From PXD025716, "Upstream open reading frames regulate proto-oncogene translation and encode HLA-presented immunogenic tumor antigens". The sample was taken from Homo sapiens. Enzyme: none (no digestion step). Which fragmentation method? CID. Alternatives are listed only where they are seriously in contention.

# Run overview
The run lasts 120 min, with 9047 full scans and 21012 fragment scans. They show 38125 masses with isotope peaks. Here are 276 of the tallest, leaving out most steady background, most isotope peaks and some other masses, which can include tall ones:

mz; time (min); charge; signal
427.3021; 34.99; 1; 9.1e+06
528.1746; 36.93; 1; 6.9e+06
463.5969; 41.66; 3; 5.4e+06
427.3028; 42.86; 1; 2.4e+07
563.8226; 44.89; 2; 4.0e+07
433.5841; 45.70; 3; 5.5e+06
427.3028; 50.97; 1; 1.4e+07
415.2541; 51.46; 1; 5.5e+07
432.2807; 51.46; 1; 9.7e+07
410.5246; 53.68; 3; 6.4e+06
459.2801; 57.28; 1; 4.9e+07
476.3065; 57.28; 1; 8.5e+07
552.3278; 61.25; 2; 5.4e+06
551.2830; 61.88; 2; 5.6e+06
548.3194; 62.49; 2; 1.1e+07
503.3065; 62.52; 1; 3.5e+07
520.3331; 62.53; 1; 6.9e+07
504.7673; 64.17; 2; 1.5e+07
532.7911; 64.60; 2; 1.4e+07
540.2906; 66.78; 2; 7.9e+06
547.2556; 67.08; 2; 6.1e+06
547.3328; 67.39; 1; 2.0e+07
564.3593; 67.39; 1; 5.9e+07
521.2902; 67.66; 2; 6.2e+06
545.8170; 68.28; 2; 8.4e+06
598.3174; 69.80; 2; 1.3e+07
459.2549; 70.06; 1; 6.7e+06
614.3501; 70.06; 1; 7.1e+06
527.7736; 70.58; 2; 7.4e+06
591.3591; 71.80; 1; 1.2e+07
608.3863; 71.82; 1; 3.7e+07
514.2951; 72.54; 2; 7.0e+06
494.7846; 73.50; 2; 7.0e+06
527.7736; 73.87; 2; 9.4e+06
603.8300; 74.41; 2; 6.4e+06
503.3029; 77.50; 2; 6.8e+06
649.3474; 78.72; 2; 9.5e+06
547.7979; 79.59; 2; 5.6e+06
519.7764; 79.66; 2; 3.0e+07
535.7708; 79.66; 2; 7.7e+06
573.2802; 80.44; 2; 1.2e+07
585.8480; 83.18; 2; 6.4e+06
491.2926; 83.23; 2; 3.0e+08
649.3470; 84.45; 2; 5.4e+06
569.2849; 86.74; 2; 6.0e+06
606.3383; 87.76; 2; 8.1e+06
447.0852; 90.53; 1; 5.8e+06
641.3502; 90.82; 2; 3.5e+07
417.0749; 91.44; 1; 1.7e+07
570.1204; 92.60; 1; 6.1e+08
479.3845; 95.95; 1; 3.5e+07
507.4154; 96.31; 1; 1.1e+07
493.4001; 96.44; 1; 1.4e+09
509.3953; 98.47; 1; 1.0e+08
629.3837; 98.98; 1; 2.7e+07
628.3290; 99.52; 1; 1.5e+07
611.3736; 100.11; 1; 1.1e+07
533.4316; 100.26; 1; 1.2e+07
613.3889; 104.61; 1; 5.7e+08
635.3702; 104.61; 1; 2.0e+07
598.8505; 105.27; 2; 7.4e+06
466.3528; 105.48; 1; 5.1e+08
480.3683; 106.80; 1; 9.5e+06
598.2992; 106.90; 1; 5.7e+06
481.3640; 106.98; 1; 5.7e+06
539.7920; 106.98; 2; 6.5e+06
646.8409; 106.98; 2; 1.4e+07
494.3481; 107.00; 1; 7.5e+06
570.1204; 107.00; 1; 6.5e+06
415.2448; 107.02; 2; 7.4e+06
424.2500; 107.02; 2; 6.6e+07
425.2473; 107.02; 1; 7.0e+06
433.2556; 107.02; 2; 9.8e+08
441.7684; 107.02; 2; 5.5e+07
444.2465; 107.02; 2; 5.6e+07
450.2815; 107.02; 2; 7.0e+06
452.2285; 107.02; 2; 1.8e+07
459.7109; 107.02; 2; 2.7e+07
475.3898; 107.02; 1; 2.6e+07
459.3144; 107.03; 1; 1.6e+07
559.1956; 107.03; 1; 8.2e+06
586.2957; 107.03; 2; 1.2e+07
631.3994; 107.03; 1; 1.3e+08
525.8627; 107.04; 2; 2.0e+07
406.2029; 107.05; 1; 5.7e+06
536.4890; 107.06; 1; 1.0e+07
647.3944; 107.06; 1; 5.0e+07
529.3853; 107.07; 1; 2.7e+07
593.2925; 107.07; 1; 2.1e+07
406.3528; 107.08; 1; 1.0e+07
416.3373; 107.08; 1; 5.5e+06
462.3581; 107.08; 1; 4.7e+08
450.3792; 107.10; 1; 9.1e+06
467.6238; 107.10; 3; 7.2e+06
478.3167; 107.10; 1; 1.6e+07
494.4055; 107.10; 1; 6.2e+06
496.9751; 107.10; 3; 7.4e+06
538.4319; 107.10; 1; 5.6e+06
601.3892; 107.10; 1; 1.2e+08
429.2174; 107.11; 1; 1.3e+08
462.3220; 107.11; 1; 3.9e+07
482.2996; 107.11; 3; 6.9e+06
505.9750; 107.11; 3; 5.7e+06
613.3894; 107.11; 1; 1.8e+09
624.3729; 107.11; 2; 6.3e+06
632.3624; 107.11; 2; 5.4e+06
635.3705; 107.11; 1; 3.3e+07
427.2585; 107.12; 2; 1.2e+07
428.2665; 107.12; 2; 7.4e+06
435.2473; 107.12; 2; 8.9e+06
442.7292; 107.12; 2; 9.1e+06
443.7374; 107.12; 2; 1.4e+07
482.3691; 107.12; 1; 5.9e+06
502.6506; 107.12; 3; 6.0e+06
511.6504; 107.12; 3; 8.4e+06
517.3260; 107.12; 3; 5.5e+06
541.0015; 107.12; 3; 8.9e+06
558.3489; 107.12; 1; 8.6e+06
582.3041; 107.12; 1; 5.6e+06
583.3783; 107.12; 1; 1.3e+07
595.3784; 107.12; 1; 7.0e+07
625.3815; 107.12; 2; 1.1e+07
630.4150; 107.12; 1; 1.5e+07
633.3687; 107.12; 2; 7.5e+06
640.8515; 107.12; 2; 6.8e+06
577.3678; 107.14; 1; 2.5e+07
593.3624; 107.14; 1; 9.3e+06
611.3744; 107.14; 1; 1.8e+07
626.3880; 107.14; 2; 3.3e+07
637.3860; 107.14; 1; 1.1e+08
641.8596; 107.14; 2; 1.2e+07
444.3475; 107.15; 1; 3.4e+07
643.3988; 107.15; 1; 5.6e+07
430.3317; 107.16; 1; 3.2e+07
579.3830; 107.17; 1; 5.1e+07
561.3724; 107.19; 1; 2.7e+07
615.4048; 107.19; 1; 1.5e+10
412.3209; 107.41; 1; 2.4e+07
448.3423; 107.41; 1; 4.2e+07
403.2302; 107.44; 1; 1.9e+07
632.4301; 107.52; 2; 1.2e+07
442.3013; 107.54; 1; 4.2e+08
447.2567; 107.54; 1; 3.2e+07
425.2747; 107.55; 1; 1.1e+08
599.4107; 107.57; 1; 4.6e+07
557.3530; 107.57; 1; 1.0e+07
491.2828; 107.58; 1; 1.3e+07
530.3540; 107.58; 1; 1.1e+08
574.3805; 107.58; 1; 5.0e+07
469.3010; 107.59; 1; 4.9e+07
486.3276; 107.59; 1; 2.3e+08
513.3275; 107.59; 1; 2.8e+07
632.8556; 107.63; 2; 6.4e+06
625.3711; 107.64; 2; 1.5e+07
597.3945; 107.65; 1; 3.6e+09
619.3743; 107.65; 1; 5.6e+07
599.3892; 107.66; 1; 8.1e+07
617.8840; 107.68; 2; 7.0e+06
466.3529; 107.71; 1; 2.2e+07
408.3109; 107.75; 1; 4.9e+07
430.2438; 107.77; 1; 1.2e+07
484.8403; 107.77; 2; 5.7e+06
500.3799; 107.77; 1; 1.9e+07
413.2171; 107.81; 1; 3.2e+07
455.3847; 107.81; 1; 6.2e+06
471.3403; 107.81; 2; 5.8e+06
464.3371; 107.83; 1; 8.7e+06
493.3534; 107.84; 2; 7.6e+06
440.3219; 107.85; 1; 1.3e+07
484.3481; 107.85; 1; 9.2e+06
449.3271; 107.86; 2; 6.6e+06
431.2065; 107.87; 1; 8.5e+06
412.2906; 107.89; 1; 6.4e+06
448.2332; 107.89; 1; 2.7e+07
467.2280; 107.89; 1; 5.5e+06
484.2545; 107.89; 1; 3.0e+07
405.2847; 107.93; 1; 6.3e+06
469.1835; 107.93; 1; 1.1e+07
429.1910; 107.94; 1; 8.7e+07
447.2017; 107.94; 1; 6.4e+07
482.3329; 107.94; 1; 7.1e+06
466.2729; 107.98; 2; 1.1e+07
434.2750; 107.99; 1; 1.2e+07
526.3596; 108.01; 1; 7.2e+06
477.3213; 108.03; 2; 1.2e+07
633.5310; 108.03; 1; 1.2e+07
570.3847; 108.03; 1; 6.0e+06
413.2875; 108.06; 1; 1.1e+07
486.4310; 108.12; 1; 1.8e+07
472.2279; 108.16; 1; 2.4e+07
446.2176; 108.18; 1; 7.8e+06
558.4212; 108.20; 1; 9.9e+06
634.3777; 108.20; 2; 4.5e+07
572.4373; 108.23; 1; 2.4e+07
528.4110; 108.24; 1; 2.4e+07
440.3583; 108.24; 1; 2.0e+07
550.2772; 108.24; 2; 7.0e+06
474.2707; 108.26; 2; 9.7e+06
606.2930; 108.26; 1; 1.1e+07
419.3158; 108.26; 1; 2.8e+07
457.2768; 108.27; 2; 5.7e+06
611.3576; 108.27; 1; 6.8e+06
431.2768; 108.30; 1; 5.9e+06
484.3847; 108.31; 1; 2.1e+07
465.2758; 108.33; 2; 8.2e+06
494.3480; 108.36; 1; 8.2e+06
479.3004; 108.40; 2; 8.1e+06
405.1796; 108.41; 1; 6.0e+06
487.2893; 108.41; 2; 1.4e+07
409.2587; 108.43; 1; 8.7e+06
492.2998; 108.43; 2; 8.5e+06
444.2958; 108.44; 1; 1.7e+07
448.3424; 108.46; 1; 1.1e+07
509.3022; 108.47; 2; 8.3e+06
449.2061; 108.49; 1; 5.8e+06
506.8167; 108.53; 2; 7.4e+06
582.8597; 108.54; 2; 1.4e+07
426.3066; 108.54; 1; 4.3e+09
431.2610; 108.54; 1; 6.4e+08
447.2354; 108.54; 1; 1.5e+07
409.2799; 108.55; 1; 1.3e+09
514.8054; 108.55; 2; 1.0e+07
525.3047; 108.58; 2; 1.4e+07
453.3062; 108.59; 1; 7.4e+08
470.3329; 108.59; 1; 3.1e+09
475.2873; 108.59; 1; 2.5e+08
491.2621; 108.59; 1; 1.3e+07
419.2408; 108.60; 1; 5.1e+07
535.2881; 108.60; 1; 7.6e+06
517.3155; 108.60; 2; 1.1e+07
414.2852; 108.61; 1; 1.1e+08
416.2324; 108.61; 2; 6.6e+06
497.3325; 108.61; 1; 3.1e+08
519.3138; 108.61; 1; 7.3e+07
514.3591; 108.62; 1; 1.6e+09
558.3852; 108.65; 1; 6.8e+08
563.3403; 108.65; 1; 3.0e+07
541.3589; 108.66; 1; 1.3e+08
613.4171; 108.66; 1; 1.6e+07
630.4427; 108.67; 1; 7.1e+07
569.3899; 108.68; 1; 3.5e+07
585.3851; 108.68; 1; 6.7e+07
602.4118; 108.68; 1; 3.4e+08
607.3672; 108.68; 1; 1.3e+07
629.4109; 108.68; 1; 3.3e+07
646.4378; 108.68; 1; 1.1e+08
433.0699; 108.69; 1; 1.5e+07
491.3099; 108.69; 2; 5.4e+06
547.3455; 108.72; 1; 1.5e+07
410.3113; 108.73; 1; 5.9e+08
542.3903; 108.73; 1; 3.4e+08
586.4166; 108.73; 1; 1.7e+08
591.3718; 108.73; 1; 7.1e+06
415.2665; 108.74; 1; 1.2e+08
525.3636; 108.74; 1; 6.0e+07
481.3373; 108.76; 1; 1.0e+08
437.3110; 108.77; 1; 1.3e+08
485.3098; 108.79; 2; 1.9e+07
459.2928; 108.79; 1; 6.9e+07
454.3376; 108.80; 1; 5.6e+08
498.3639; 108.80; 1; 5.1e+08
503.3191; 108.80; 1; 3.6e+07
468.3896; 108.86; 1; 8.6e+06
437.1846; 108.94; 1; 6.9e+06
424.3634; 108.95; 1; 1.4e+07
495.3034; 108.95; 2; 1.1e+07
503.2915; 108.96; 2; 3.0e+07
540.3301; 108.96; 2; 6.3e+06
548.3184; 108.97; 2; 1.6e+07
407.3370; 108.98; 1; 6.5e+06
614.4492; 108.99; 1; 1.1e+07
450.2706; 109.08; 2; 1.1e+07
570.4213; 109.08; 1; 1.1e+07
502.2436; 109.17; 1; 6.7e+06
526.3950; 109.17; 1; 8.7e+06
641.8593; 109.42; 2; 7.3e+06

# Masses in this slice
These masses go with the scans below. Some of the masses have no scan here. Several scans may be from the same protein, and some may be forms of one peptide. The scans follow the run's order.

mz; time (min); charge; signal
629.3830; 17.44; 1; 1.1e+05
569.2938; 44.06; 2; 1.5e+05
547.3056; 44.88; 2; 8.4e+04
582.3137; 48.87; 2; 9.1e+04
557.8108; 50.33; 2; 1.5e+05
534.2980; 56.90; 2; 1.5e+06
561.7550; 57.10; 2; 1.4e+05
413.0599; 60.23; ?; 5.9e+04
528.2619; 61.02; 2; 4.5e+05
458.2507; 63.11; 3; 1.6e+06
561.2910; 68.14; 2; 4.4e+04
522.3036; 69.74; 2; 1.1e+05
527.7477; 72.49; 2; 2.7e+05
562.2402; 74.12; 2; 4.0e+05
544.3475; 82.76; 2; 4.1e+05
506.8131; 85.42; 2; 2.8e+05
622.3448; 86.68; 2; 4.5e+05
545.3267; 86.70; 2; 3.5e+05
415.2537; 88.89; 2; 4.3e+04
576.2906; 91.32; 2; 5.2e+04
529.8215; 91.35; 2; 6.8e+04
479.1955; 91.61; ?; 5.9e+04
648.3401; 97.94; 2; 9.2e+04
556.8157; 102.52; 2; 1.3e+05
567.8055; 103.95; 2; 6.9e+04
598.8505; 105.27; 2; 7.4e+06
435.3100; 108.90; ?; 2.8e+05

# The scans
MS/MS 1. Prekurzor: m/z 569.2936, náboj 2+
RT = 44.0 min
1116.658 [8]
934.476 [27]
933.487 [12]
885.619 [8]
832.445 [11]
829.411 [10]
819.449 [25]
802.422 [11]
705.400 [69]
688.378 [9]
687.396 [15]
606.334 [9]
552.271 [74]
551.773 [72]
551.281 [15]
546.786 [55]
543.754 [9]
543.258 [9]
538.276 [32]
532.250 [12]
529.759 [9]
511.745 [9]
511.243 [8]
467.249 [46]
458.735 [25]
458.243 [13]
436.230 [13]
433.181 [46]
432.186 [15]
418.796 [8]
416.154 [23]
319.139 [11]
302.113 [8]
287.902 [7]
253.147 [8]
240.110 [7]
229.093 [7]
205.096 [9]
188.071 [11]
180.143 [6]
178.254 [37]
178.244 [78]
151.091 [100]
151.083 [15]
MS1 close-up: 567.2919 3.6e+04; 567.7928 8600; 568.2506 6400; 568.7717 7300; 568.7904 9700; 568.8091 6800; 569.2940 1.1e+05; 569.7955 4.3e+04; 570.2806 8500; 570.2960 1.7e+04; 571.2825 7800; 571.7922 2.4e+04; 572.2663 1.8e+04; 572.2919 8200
Peaks accounted for: y1 +W at 205.096; y2 +N at 319.139; y3 +N at 433.181; y4 +V at 532.250; b5 at 606.334; b6 +V at 705.400; b7 +N at 819.449; b8 +N at 933.487; b8^2 at 467.249; y2-NH3 at 302.113; y3-NH3 at 416.154; b6-H2O at 687.396; b6-NH3 at 688.378; b7-NH3 at 802.422; b8-H2O^2 at 458.243; b8-NH3^2 at 458.735
Suggested sequence: QVHQIVNNW
Reliability: 99%
Protein: Mediator of RNA polymerase II transcription subunit 12 (MED12, Q93074)

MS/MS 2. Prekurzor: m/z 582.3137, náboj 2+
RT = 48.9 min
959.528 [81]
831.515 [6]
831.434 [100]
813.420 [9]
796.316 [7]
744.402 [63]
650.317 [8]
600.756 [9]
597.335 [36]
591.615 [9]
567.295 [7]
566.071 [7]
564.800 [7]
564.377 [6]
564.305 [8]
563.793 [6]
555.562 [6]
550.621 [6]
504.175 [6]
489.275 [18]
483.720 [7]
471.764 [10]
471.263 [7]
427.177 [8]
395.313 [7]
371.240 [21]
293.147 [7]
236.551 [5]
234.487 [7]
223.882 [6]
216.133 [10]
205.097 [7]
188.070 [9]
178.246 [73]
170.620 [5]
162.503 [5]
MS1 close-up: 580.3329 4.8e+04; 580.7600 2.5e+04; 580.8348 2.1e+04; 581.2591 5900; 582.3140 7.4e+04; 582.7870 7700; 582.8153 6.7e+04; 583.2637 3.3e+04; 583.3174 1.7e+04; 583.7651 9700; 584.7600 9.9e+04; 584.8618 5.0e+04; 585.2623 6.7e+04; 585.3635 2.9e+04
Peaks accounted for: y1 +W at 205.097; y4 +FSK at 567.295; b3 +RIT at 371.240; b5 +PE at 597.335; b6 +F at 744.402; b7 +S at 831.434; b8 +K at 959.528; b7-H2O at 813.420; b8-H2O^2 at 471.263; int SK at 216.133
Suggested sequence: RITPEFSKW
Reliability: 99%
Protein: E3 ubiquitin-protein ligase RNF220 (RNF220, Q5VTB9)

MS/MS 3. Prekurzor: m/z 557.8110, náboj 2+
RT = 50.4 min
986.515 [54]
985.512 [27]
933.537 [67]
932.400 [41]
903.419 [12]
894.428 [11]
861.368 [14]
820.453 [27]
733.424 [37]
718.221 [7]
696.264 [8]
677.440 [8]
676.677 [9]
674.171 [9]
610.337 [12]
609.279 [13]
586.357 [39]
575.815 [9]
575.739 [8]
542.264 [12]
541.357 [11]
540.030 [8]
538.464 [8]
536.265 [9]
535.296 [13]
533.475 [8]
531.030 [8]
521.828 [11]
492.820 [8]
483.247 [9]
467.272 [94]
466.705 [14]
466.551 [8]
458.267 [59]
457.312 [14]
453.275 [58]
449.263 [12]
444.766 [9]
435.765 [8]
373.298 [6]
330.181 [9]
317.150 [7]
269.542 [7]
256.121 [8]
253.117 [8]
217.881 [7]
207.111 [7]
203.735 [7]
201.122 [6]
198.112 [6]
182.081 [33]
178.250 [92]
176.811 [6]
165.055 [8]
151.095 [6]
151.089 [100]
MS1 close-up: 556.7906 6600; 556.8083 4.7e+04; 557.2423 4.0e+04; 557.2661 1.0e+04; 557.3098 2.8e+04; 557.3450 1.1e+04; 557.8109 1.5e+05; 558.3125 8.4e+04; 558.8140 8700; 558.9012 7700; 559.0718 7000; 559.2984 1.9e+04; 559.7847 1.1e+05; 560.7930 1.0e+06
Peaks accounted for: y1 +Y at 182.081; y8 at 986.515; b4 at 457.312; b5 +E at 586.357; b6 +F at 733.424; b7 +S at 820.453; b8 +I at 933.537; b8^2 at 467.272; b8-H2O^2 at 458.267
Suggested sequence: KSKLEFSIY
Reliability: 99%
Protein: Tubulin alpha-1B chain (TUBA1B, P68363) (or a close relative)

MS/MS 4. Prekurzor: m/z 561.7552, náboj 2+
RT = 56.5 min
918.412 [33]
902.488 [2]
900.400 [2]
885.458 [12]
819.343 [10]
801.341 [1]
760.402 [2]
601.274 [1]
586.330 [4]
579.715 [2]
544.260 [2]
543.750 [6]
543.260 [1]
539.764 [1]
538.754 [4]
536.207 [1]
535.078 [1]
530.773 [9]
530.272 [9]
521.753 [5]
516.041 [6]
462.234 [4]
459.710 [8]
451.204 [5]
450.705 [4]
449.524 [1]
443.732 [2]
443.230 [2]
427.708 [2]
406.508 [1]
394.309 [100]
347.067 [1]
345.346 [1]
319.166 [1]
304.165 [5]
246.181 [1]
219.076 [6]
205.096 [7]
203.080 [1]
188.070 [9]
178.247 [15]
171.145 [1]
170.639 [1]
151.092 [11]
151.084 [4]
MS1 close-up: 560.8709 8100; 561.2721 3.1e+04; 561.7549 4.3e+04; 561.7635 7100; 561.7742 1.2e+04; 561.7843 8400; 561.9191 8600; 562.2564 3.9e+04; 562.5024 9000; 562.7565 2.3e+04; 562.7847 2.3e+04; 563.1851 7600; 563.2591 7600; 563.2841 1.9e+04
Peaks accounted for: y1 +W at 205.096; y2 +V at 304.165; y3 +M[Oxidation] at 451.204; b6 at 601.274; b8 +AM[Oxidation] at 819.343; b9 +V at 918.412; b9^2 at 459.710; b8-H2O at 801.341; b9-H2O at 900.400; b9-H2O^2 at 450.705
Suggested sequence: GTGHFTAM[Oxidation]VW
Reliability: 90%
Protein: Golgi-associated plant pathogenesis-related protein 1 (GLIPR2, Q9H4G4)

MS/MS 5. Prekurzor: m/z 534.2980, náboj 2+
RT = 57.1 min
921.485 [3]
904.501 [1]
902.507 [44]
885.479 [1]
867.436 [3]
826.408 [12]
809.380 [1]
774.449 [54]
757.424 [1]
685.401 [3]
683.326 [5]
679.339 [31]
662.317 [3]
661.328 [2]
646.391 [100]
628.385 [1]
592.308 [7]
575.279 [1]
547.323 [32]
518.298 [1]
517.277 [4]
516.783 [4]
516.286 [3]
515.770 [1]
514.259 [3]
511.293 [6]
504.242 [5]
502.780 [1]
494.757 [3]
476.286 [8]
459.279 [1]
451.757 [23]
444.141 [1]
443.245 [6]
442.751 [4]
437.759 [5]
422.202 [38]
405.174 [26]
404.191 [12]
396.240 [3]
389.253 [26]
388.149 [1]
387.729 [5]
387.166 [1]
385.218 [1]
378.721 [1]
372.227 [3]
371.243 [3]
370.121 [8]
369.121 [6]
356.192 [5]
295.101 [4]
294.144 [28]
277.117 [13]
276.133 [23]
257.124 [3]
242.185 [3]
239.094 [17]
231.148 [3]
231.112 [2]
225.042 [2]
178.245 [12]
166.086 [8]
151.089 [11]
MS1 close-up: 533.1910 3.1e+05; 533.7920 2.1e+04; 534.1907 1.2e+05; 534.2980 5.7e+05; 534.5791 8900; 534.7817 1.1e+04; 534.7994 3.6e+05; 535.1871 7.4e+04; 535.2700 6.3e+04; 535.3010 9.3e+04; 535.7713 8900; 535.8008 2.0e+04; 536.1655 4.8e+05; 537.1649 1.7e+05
Peaks accounted for: y1 +F at 166.086; y2 +Q at 294.144; y3 +Q at 422.202; y5 +AV at 592.308; y6 +S at 679.339; y7 +F at 826.408; b2 +KI at 242.185; b3 +F at 389.253; b4 +S at 476.286; b5 +A at 547.323; b6 +V at 646.391; b7 +Q at 774.449; b7^2 at 387.729; b8 +Q at 902.507; b8^2 at 451.757; y2-H2O at 276.133; y2-NH3 at 277.117; y3-H2O at 404.191; y3-NH3 at 405.174; y4-NH3 at 504.242; y5-NH3 at 575.279; y6-H2O at 661.328; y6-NH3 at 662.317; y7-NH3 at 809.380; y8-H2O at 921.485; b3-H2O at 371.243; b3-NH3 at 372.227; b6-H2O at 628.385; b7-NH3 at 757.424; b7-H2O^2 at 378.721; b8-NH3 at 885.479; b8-H2O^2 at 442.751; b8-NH3^2 at 443.245; int QQ at 257.124; int VQQ at 356.192
Suggested sequence: KIFSAVQQF
Reliability: 99%
Protein: Fanconi anemia group I protein (FANCI, Q9NVI1)

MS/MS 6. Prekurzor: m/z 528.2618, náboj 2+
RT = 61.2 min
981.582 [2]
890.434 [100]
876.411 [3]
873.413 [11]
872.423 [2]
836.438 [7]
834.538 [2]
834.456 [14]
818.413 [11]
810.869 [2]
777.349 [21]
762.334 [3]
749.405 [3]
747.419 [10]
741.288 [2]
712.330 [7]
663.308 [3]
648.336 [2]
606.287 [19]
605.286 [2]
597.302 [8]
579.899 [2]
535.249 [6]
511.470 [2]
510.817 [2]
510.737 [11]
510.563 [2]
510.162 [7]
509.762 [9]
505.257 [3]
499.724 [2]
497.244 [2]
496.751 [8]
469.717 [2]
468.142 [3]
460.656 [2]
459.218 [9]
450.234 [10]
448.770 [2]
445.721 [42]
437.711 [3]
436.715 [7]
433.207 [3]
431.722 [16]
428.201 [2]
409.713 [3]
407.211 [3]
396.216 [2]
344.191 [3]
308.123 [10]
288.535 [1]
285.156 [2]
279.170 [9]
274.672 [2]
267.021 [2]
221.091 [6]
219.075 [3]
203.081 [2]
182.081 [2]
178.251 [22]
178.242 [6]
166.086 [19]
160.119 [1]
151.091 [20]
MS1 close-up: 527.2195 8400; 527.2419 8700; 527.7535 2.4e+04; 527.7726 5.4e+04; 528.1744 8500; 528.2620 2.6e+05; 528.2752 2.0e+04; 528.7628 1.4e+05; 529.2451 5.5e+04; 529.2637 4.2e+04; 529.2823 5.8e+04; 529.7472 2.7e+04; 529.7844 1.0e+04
Peaks accounted for: y1 +F at 166.086; y2 +L at 279.170; y4 +GN at 450.234; y5 +F at 597.302; y6 +D at 712.330; b3 +KSQ at 344.191; b4 +D at 459.218; b5 +F at 606.287; b6 +G at 663.308; b7 +N at 777.349; b8 +L at 890.434; b8^2 at 445.721; y4-NH3 at 433.207; b8-H2O at 872.423; b8-NH3 at 873.413; b8-H2O^2 at 436.715; int GNL at 285.156
Suggested sequence: KSQDFGNLF
Reliability: 99%
Protein: DNA topoisomerase 2-beta (TOP2B, Q02880)

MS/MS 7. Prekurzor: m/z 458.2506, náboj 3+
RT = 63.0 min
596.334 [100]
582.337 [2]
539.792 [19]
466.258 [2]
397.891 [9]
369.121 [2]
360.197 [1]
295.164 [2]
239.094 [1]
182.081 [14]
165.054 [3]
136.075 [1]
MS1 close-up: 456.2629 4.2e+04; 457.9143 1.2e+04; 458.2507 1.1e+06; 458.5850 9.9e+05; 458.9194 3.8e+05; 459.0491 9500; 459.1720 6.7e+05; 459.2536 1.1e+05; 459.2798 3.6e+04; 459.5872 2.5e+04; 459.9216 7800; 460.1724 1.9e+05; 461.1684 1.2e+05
Peaks accounted for: y1 +Y at 182.081; y2 +L at 295.164; b8^2 at 466.258; b9^2 +F at 539.792; b10^2 +L at 596.334; imm Y at 136.075
Suggested sequence: RLHGLPEQFLY
Reliability: 90%
Protein: DNA topoisomerase 2-beta (TOP2B, Q02880)

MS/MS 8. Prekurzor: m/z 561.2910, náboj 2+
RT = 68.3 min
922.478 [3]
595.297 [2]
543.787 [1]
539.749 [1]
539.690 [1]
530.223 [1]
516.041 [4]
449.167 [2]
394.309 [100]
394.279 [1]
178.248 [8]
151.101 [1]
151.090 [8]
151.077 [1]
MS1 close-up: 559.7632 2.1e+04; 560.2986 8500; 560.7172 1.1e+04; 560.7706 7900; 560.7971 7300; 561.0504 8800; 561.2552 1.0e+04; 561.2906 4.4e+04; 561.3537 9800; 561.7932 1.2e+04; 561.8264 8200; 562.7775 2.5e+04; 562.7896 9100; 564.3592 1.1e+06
Peaks accounted for: y4 at 595.297; y7 +VEV at 922.478
Suggested sequence: QAVEVRWSF
Reliability: 90%
Protein: Mediator of RNA polymerase II transcription subunit 12 (MED12, Q93074)

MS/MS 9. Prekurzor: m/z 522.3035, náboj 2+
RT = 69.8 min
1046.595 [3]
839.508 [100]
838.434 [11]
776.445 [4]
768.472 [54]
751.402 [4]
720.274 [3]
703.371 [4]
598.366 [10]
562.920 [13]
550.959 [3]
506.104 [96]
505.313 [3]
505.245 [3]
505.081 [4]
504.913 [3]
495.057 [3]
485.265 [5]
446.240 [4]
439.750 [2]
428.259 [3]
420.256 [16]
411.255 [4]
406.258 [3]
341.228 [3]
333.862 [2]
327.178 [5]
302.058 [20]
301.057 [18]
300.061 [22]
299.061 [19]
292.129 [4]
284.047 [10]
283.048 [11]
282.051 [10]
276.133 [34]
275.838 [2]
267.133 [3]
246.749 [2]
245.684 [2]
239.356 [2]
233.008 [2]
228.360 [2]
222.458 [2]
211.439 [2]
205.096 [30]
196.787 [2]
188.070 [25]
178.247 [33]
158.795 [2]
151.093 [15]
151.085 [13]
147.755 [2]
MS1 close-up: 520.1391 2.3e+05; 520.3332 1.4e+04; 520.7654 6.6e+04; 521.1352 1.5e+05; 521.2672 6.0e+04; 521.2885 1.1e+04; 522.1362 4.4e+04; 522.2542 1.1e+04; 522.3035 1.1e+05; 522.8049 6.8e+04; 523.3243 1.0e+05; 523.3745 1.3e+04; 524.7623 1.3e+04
Peaks accounted for: y1 +W at 205.096; y2 +A at 276.133; y4 +GL at 446.240; y7 +SGL at 703.371; b3 +RIA at 341.228; b4 +S at 428.259; b6 +GL at 598.366; b8 +GL at 768.472; b9 +A at 839.508; b9^2 at 420.256; b9-H2O^2 at 411.255
Suggested sequence: RIASGLGLAW
Reliability: 99%
Protein: Glutathione S-transferase 3, mitochondrial (MGST3, O14880)

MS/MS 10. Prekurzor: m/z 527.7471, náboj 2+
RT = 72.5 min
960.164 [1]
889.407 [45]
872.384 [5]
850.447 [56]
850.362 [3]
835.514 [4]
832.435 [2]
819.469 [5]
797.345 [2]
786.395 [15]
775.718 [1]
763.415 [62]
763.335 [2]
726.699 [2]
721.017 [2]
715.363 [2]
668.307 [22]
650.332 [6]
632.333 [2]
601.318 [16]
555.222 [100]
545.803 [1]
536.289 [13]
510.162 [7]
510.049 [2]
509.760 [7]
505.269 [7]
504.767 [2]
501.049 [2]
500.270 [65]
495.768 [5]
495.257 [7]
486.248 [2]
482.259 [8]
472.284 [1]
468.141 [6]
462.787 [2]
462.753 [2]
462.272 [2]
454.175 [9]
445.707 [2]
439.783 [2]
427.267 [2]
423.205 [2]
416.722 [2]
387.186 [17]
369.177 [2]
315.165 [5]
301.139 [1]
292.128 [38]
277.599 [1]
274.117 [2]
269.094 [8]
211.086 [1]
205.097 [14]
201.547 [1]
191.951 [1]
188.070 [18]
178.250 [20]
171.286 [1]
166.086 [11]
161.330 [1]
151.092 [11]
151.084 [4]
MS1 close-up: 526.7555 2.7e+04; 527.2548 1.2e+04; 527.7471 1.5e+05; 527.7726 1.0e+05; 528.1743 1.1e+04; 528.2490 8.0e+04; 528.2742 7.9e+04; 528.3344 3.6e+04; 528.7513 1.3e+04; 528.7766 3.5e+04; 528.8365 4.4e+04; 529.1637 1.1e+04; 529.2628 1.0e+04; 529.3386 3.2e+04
Peaks accounted for: y1 +F at 166.086; y2 +C at 269.094; y4 +NA at 454.175; y5 +T at 555.222; y6 +I at 668.307; y7 +E at 797.345; b4 at 387.186; b5 +I at 500.270; b6 +T at 601.318; b7 +N at 715.363; b8 +A at 786.395; b9 +C at 889.407; b4-H2O at 369.177; b5-H2O at 482.259; b9-NH3 at 872.384
Suggested sequence: SVAEITNACF
Reliability: 99%
Protein: Tubulin alpha-1B chain (TUBA1B, P68363) (or a close relative)
Looks chimeric with: KM[Oxidation]FIGGLSW (2+), giving y1 at 205.097; y2 at 292.128; b3 at 423.205; b4 at 536.289; b6 at 650.332; b7 at 763.415; b8 at 850.447

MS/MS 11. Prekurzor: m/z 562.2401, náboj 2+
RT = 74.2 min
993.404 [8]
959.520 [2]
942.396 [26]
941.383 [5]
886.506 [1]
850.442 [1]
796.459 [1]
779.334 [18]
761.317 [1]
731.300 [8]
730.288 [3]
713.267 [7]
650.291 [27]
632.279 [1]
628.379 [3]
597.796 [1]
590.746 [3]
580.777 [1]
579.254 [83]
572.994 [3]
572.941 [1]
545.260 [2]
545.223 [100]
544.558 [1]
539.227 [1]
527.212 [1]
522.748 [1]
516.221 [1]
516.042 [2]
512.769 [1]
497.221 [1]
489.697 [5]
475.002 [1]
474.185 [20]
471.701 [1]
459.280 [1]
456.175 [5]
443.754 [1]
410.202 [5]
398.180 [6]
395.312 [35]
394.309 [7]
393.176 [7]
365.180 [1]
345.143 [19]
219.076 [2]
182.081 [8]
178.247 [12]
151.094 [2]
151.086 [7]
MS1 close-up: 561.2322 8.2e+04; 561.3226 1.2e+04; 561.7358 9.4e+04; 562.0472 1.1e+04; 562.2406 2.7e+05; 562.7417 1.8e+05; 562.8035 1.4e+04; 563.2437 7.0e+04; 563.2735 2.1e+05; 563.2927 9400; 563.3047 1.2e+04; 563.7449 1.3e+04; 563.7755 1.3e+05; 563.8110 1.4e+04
Peaks accounted for: y1 +Y at 182.081; y2 +Y at 345.143; y3 +E at 474.185; y4 +A at 545.223; y5 +W at 731.300; b4 at 393.176; b5 +W at 579.254; b6 +A at 650.291; b7 +E at 779.334; b8 +Y at 942.396; y3-H2O at 456.175; y4-H2O at 527.212; b6-H2O at 632.279; b7-H2O at 761.317; a4 at 365.180
Suggested sequence: YSAAWAEYY
Reliability: 99%
Protein: Far upstream element-binding protein 1 (FUBP1, Q96AE4) (or a close relative)

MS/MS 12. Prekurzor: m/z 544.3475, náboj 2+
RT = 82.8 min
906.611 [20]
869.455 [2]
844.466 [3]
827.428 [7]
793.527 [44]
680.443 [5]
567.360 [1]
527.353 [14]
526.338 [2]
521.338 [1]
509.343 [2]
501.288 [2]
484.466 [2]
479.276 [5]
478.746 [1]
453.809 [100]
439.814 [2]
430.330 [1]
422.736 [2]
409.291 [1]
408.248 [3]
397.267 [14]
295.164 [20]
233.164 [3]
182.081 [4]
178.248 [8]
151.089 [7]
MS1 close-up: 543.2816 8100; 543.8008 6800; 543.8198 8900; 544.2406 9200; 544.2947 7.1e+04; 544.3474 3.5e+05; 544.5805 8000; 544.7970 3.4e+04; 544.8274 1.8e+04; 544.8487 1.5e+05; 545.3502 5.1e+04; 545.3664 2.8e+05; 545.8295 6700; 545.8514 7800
Peaks accounted for: y1 +Y at 182.081; y2 +L at 295.164; y3 +L at 408.248; b5 at 567.360; b6 +L at 680.443; b7 +L at 793.527; b7^2 at 397.267; b8 +L at 906.611; b8^2 at 453.809
Suggested sequence: RTLPVLLLY
Reliability: 99%
Protein: Dual E2 ubiquitin-conjugating enzyme/E3 ubiquitin-protein ligase BIRC6 (BIRC6, Q9NR09)

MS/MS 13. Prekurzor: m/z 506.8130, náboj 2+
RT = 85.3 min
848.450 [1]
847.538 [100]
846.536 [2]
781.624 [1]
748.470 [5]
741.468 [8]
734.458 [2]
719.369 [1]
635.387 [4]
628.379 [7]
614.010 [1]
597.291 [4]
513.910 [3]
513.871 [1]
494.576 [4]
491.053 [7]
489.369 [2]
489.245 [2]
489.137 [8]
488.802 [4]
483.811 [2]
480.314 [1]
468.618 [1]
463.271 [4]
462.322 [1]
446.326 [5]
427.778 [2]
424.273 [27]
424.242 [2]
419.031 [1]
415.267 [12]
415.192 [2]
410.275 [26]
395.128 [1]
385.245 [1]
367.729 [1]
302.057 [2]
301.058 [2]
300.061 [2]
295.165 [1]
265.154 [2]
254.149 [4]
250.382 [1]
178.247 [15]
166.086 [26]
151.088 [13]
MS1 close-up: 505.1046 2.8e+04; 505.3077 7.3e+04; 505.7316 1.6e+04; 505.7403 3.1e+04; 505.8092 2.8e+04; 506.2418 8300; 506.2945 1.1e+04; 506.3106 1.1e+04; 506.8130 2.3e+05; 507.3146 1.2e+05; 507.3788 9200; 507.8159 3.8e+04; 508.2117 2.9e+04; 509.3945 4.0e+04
Peaks accounted for: y1 +F at 166.086; y2 +V at 265.154; y5 +LHI at 628.379; y6 +I at 741.468; y7^2 +I at 427.778; b4 at 385.245; b6 +LH at 635.387; b7 +I at 748.470; b8 +V at 847.538; b8^2 at 424.273; b3-H2O at 254.149; b5-H2O at 480.314; b8-H2O^2 at 415.267
Suggested sequence: GTIILHIVF
Reliability: 99%
Protein: Fanconi anemia group I protein (FANCI, Q9NVI1)

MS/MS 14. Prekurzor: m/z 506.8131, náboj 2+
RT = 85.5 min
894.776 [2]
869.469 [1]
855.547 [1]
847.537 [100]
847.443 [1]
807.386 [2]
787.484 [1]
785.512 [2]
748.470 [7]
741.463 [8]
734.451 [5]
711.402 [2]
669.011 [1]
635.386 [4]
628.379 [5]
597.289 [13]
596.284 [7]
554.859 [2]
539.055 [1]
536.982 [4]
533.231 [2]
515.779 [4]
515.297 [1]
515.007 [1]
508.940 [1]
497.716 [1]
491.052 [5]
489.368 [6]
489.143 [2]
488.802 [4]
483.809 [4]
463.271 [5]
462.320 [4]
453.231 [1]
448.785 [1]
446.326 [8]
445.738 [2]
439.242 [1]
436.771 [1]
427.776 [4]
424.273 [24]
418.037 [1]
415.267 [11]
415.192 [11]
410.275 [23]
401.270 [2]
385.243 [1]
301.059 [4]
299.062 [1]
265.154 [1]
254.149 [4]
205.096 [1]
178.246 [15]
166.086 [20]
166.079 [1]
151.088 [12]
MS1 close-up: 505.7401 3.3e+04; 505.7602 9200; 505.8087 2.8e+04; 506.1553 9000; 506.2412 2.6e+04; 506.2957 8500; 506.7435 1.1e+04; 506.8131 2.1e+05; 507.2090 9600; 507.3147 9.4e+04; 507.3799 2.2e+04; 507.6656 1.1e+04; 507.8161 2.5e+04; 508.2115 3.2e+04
The same precursor as scan 13 and at about the same time. The peaks in common include that scan's b7, b8, b8^2, y1, y2, y5, y6 and y7^2.
Peaks accounted for: y1 +F at 166.086; y2 +V at 265.154; y4 +HI at 515.297; y5 +L at 628.379; y6 +I at 741.463; y7^2 +I at 427.776; b4 at 385.243; b6 +LH at 635.386; b7 +I at 748.470; b8 +V at 847.537; b8^2 at 424.273; b3-H2O at 254.149; b8-H2O^2 at 415.267
Suggested sequence: GTIILHIVF
Reliability: 99%
Protein: Fanconi anemia group I protein (FANCI, Q9NVI1)

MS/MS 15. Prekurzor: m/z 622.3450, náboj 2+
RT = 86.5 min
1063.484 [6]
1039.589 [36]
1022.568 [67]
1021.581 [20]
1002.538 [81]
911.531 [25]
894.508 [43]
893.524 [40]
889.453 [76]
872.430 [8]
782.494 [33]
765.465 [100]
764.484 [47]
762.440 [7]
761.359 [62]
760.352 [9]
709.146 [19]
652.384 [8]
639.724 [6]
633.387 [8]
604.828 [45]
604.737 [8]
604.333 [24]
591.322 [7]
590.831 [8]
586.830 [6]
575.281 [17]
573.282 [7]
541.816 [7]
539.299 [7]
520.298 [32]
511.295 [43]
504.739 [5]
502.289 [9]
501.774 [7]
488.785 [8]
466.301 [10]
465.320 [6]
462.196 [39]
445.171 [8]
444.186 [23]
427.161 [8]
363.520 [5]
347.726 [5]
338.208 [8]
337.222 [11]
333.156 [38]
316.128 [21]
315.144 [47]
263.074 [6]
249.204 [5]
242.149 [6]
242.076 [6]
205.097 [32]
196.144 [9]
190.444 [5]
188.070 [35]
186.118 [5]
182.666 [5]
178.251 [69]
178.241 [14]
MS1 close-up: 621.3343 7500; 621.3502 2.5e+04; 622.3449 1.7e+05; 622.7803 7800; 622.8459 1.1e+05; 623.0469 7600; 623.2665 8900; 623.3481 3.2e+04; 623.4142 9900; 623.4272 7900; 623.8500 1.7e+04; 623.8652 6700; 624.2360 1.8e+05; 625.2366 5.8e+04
Peaks accounted for: y1 +W at 205.097; y2 +Q at 333.156; y3 +E at 462.196; y4 +I at 575.281; y5 +W at 761.359; y6 +K at 889.453; y7 +L at 1002.538; y7^2 at 501.774; b2 +QI at 242.149; b6 at 782.494; b7 +E at 911.531; b8 +Q at 1039.589; b8^2 at 520.298; y2-H2O at 315.144; y2-NH3 at 316.128; y3-H2O at 444.186; y3-NH3 at 445.171; y6-NH3 at 872.430; b3-H2O at 337.222; b3-NH3 at 338.208; b4-H2O at 465.320; b4-NH3 at 466.301; b5-NH3 at 652.384; b6-H2O at 764.484; b6-NH3 at 765.465; b7-H2O at 893.524; b7-NH3 at 894.508; b8-H2O at 1021.581; b8-NH3 at 1022.568; b8-H2O^2 at 511.295
Suggested sequence: QILKWIEQW
Reliability: 99%
Protein: Adenylate kinase isoenzyme 6 (AK6, Q9Y3D8)

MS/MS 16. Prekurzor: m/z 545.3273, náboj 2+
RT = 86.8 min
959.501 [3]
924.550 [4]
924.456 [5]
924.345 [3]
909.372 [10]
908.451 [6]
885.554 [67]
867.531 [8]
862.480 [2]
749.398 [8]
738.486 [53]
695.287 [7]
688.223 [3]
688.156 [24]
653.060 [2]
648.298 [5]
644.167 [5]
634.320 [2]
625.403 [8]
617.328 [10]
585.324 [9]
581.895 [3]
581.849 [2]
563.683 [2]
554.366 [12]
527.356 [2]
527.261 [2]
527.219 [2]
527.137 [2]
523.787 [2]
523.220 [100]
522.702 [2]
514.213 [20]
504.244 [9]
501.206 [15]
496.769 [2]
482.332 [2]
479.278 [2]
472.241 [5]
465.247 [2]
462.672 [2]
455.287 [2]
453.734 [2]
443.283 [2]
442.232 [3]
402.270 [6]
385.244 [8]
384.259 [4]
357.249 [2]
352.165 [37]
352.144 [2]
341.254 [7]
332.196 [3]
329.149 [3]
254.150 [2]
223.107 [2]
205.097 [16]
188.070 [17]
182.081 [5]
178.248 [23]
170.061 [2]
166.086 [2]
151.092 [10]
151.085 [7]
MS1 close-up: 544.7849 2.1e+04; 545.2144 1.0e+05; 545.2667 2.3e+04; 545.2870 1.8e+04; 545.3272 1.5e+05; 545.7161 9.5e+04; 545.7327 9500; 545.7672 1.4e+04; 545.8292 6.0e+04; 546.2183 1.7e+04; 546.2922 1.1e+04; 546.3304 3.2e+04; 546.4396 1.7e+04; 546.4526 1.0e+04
Peaks accounted for: y1 +W at 205.097; y2 +F at 352.165; y3 +L at 465.247; y7 at 749.398; y8 +L at 862.480; b3 +KVL at 341.254; b6 +GGV at 554.366; b7 +A at 625.403; b8 +L at 738.486; b9 +F at 885.554; b9^2 at 443.283; int ALF at 332.196
Suggested sequence: KVLGGVALFW
Reliability: 99%
Protein: Small integral membrane protein 1 (SMIM1, B2RUZ4)

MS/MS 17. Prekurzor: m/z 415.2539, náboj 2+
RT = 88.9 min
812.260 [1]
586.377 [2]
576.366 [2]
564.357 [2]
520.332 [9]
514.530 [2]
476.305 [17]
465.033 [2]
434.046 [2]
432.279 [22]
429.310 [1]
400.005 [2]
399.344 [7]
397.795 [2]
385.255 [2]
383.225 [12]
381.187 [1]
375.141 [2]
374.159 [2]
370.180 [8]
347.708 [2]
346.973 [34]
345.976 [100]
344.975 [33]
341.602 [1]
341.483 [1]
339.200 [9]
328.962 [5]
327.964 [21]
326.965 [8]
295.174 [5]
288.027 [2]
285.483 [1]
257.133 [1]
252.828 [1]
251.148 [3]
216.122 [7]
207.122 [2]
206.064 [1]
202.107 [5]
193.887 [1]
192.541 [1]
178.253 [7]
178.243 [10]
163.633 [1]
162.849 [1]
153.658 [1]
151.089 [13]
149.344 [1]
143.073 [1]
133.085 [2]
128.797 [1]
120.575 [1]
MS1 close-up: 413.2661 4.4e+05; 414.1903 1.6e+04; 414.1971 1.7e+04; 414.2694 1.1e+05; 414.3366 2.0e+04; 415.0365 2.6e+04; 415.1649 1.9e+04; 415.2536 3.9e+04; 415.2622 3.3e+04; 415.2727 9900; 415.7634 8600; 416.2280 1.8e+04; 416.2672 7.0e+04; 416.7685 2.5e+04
Peaks accounted for: none
Suggested sequence: unassigned

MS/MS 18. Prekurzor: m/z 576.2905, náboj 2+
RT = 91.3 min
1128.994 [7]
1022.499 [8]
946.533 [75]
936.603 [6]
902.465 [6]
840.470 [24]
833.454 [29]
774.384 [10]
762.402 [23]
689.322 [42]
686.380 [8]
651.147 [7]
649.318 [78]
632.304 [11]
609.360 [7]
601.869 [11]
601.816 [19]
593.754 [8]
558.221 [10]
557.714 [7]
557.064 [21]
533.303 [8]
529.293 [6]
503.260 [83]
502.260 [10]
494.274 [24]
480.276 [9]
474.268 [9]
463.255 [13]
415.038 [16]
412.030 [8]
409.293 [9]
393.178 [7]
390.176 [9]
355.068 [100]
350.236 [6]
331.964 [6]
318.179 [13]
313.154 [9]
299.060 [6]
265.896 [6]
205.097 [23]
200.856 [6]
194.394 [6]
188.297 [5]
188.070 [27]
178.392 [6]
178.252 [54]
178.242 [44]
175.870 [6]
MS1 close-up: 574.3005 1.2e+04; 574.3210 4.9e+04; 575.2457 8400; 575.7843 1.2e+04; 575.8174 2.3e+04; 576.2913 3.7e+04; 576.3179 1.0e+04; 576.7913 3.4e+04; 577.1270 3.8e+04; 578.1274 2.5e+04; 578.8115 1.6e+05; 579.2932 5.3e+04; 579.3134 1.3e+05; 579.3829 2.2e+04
Peaks accounted for: y1 +W at 205.097; y3 +GQ at 390.176; y4 +L at 503.260; y5 +E at 632.304; y6 +G at 689.322; b4 at 463.255; b6 +GE at 649.318; b7 +L at 762.402; b5-H2O at 502.260
Suggested sequence: VSYLGELGQW
Reliability: 99%
Protein: Lymphocyte antigen 75 (LY75, O60449)

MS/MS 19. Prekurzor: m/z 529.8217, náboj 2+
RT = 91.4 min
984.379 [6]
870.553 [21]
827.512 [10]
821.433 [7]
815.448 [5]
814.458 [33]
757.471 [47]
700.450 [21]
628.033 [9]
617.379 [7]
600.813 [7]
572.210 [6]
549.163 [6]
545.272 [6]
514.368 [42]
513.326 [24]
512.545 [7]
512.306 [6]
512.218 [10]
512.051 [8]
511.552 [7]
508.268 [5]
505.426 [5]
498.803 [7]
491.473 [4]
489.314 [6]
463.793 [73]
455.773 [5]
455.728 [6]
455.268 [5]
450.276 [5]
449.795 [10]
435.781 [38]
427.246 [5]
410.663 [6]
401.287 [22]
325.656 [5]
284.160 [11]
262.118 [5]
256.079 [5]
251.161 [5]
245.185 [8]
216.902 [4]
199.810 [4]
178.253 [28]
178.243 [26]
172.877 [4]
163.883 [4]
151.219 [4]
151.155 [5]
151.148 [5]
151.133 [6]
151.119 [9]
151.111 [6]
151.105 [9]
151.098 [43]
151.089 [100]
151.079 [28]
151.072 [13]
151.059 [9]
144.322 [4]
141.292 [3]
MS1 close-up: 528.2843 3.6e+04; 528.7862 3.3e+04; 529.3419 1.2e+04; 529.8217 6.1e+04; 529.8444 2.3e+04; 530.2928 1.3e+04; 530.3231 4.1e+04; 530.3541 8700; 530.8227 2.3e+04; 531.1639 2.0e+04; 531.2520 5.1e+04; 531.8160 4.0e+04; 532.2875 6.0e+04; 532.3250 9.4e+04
Peaks accounted for: y2 +LL at 245.185; y3 +R at 401.287; y4 +L at 514.368; y5 +W at 700.450; y6 +G at 757.471; y7 +I at 870.553; y7^2 at 435.781; b5 at 545.272; b7 +LR at 814.458; b3-H2O at 284.160; b8-H2O^2 at 455.268; b8-H2O^2 M+1 at 455.773
Suggested sequence: TSIGWLRLL
Reliability: 99%
Protein: Dual E2 ubiquitin-conjugating enzyme/E3 ubiquitin-protein ligase BIRC6 (BIRC6, Q9NR09)

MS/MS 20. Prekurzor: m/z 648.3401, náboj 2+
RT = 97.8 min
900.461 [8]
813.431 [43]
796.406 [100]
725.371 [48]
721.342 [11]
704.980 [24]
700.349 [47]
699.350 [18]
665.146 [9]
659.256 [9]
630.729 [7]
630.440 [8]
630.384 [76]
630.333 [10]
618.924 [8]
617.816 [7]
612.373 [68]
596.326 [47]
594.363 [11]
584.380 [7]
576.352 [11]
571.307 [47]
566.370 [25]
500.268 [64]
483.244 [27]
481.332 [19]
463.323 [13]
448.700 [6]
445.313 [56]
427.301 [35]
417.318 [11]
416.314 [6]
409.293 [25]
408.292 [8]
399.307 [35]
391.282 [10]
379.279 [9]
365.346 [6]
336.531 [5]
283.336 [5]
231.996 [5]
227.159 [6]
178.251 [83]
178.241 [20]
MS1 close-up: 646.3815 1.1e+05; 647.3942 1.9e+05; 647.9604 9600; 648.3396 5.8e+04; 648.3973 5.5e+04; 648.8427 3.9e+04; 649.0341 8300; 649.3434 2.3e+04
Peaks accounted for: y4 at 483.244; y5 +L at 596.326; y6 +E at 725.371; y7 +A at 796.406; b5 at 500.268; b6 +A at 571.307; b7 +E at 700.349; b8 +L at 813.431; b9 +S at 900.461
Suggested sequence: ASELVAELSTLY
Reliability: 90%
Protein: Negative elongation factor C/D (NELFCD, Q8IXH7)

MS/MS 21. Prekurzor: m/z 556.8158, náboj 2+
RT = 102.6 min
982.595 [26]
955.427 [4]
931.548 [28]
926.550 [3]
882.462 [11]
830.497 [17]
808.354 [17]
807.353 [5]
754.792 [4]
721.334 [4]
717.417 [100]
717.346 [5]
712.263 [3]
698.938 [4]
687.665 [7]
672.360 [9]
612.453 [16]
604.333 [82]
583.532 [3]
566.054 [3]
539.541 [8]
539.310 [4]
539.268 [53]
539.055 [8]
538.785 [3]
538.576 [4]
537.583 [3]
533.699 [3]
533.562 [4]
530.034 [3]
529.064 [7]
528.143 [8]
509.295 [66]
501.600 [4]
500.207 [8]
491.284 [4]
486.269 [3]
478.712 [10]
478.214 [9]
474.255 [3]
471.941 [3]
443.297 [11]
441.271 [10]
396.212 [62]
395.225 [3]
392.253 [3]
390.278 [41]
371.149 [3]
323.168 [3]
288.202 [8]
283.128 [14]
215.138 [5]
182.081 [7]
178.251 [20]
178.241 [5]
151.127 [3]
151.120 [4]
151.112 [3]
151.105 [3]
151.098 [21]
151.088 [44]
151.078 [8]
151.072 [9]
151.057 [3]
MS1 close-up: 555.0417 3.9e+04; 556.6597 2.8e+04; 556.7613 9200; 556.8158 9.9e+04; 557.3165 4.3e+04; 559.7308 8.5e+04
Peaks accounted for: y1 +Y at 182.081; y2 +T at 283.128; y3 +L at 396.212; y4 +I at 509.295; y5 +Y at 672.360; b4 at 441.271; b5 +Y at 604.333; b6 +I at 717.417; b7 +L at 830.497; b8 +T at 931.548; y4-H2O at 491.284; y7-H2O at 882.462; int LT at 215.138
Suggested sequence: LVDLYILTY
Reliability: 99%
Protein: CCR4-NOT transcription complex subunit 10 (CNOT10, Q9H9A5)

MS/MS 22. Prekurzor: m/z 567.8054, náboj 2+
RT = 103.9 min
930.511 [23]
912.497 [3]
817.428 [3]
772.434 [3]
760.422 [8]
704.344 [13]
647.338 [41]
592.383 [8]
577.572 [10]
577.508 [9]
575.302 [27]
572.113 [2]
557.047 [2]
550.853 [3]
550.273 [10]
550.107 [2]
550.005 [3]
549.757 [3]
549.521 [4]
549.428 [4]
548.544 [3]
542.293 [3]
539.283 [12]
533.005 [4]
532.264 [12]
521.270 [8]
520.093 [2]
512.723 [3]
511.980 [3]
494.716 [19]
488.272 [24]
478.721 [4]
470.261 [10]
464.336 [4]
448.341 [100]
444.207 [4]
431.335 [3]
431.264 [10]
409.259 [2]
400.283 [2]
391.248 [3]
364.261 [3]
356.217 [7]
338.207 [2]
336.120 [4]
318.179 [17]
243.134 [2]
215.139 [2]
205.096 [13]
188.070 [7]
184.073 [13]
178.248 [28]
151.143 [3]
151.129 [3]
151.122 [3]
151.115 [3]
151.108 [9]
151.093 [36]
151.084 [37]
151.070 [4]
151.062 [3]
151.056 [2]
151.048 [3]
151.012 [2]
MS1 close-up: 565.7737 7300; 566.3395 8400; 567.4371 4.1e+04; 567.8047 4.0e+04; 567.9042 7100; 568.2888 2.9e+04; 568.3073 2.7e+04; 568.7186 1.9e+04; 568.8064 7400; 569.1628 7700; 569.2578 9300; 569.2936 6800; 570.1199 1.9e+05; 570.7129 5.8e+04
Peaks accounted for: y1 +W at 205.096; y2 +L at 318.179; y3 +L at 431.264; y5 +SE at 647.338; y6 +L at 760.422; b5 at 488.272; b6 +S at 575.302; b7 +E at 704.344; b8 +L at 817.428; b9 +L at 930.511; y4-H2O at 542.293; b5-H2O at 470.261; b9-H2O at 912.497; int ELL-H2O at 338.207; int ELL at 356.217
Suggested sequence: SSTVLSELLW
Reliability: 99%
Protein: Ubiquitin carboxyl-terminal hydrolase 9X (USP9X, Q93008) (or a close relative)

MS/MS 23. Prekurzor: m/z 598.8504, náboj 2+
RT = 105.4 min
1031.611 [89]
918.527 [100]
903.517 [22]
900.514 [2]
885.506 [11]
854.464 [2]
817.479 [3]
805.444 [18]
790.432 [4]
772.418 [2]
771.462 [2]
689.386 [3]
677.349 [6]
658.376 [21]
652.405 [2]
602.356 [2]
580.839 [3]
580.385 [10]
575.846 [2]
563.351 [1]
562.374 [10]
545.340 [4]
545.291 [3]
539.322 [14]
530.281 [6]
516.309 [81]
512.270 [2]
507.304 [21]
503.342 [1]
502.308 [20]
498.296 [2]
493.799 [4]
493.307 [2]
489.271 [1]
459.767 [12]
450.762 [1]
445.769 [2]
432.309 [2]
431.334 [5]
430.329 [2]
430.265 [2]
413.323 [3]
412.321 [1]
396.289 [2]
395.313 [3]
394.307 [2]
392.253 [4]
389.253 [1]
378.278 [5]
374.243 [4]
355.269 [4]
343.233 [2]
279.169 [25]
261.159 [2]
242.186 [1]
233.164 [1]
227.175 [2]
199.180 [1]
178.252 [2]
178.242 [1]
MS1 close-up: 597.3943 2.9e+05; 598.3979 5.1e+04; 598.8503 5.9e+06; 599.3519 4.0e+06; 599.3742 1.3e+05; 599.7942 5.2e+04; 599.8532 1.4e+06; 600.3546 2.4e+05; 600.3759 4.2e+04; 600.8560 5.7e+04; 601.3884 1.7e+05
Peaks accounted for: y2 +LF at 279.169; y3 +L at 392.253; y4 +F at 539.322; y5 +I at 652.405; y7 +SD at 854.464; b3 +KTL at 343.233; b4 +S at 430.265; b5 +D at 545.291; b6 +I at 658.376; b7 +F at 805.444; b8 +L at 918.527; b8^2 at 459.767; b9 +L at 1031.611; b9^2 at 516.309; y2-H2O at 261.159; y3-H2O at 374.243; b8-H2O at 900.514; b8-H2O^2 at 450.762; b9-H2O^2 at 507.304; int LL-CO at 199.180; int LL at 227.175; int DIFL at 489.271
Suggested sequence: KTLSDIFLLF
Reliability: 99%
Protein: Translation initiation factor eIF2 assembly protein (CDC123, O75794)

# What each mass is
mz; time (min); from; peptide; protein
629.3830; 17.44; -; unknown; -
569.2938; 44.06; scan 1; QVHQIVNNW; MED12
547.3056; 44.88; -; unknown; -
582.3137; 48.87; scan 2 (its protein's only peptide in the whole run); RITPEFSKW; RNF220 (rests on one peptide)
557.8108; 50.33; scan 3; KSKLEFSIY; TUBA1B (or a close relative)
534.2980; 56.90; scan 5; KIFSAVQQF; FANCI
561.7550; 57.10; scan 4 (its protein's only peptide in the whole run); GTGHFTAM[Oxidation]VW; GLIPR2 (rests on one peptide)
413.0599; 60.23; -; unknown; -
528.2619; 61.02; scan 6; KSQDFGNLF; TOP2B
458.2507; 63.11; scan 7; RLHGLPEQFLY; TOP2B
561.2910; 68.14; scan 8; QAVEVRWSF; MED12
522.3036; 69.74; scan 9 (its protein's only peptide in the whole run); RIASGLGLAW; MGST3 (rests on one peptide)
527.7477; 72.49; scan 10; SVAEITNACF; TUBA1B (or a close relative)
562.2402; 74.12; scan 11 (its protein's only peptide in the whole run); YSAAWAEYY; FUBP1 (or a close relative) (rests on one peptide)
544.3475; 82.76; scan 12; RTLPVLLLY; BIRC6
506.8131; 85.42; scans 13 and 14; GTIILHIVF; FANCI
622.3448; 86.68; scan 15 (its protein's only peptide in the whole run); QILKWIEQW; AK6 (rests on one peptide)
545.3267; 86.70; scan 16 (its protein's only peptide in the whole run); KVLGGVALFW; SMIM1 (rests on one peptide)
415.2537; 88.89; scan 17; unknown; -
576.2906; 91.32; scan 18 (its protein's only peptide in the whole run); VSYLGELGQW; LY75 (rests on one peptide)
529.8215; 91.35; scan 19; TSIGWLRLL; BIRC6
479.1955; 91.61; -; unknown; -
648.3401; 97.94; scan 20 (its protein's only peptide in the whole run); ASELVAELSTLY; NELFCD (rests on one peptide)
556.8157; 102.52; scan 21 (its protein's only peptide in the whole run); LVDLYILTY; CNOT10 (rests on one peptide)
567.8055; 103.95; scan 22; SSTVLSELLW; USP9X (or a close relative)
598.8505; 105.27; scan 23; KTLSDIFLLF; CDC123
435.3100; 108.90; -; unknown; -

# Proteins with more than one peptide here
- Scans 1 and 8: 2 peptides of Mediator of RNA polymerase II transcription subunit 12 (MED12, Q93074). These scans cover residues 433-441 and 1506-1514 of its 2177 residues.
- Scans 3 and 10: 2 peptides of Tubulin alpha-1B chain (TUBA1B, P68363). These scans cover residues 164-172 and 287-296 of its 451 residues. Each could also come from a close relative.
- Scans 5, 13 and 14: 2 peptides of Fanconi anemia group I protein (FANCI, Q9NVI1). These scans cover residues 269-277 and 914-922 of its 1328 residues.
- Scans 6 and 7: 2 peptides of DNA topoisomerase 2-beta (TOP2B, Q02880). These scans cover residues 697-707 and 1440-1448 of its 1626 residues.
- Scans 12 and 19: 2 peptides of Dual E2 ubiquitin-conjugating enzyme/E3 ubiquitin-protein ligase BIRC6 (BIRC6, Q9NR09). These scans cover residues 625-633 and 3326-3334 of its 4857 residues.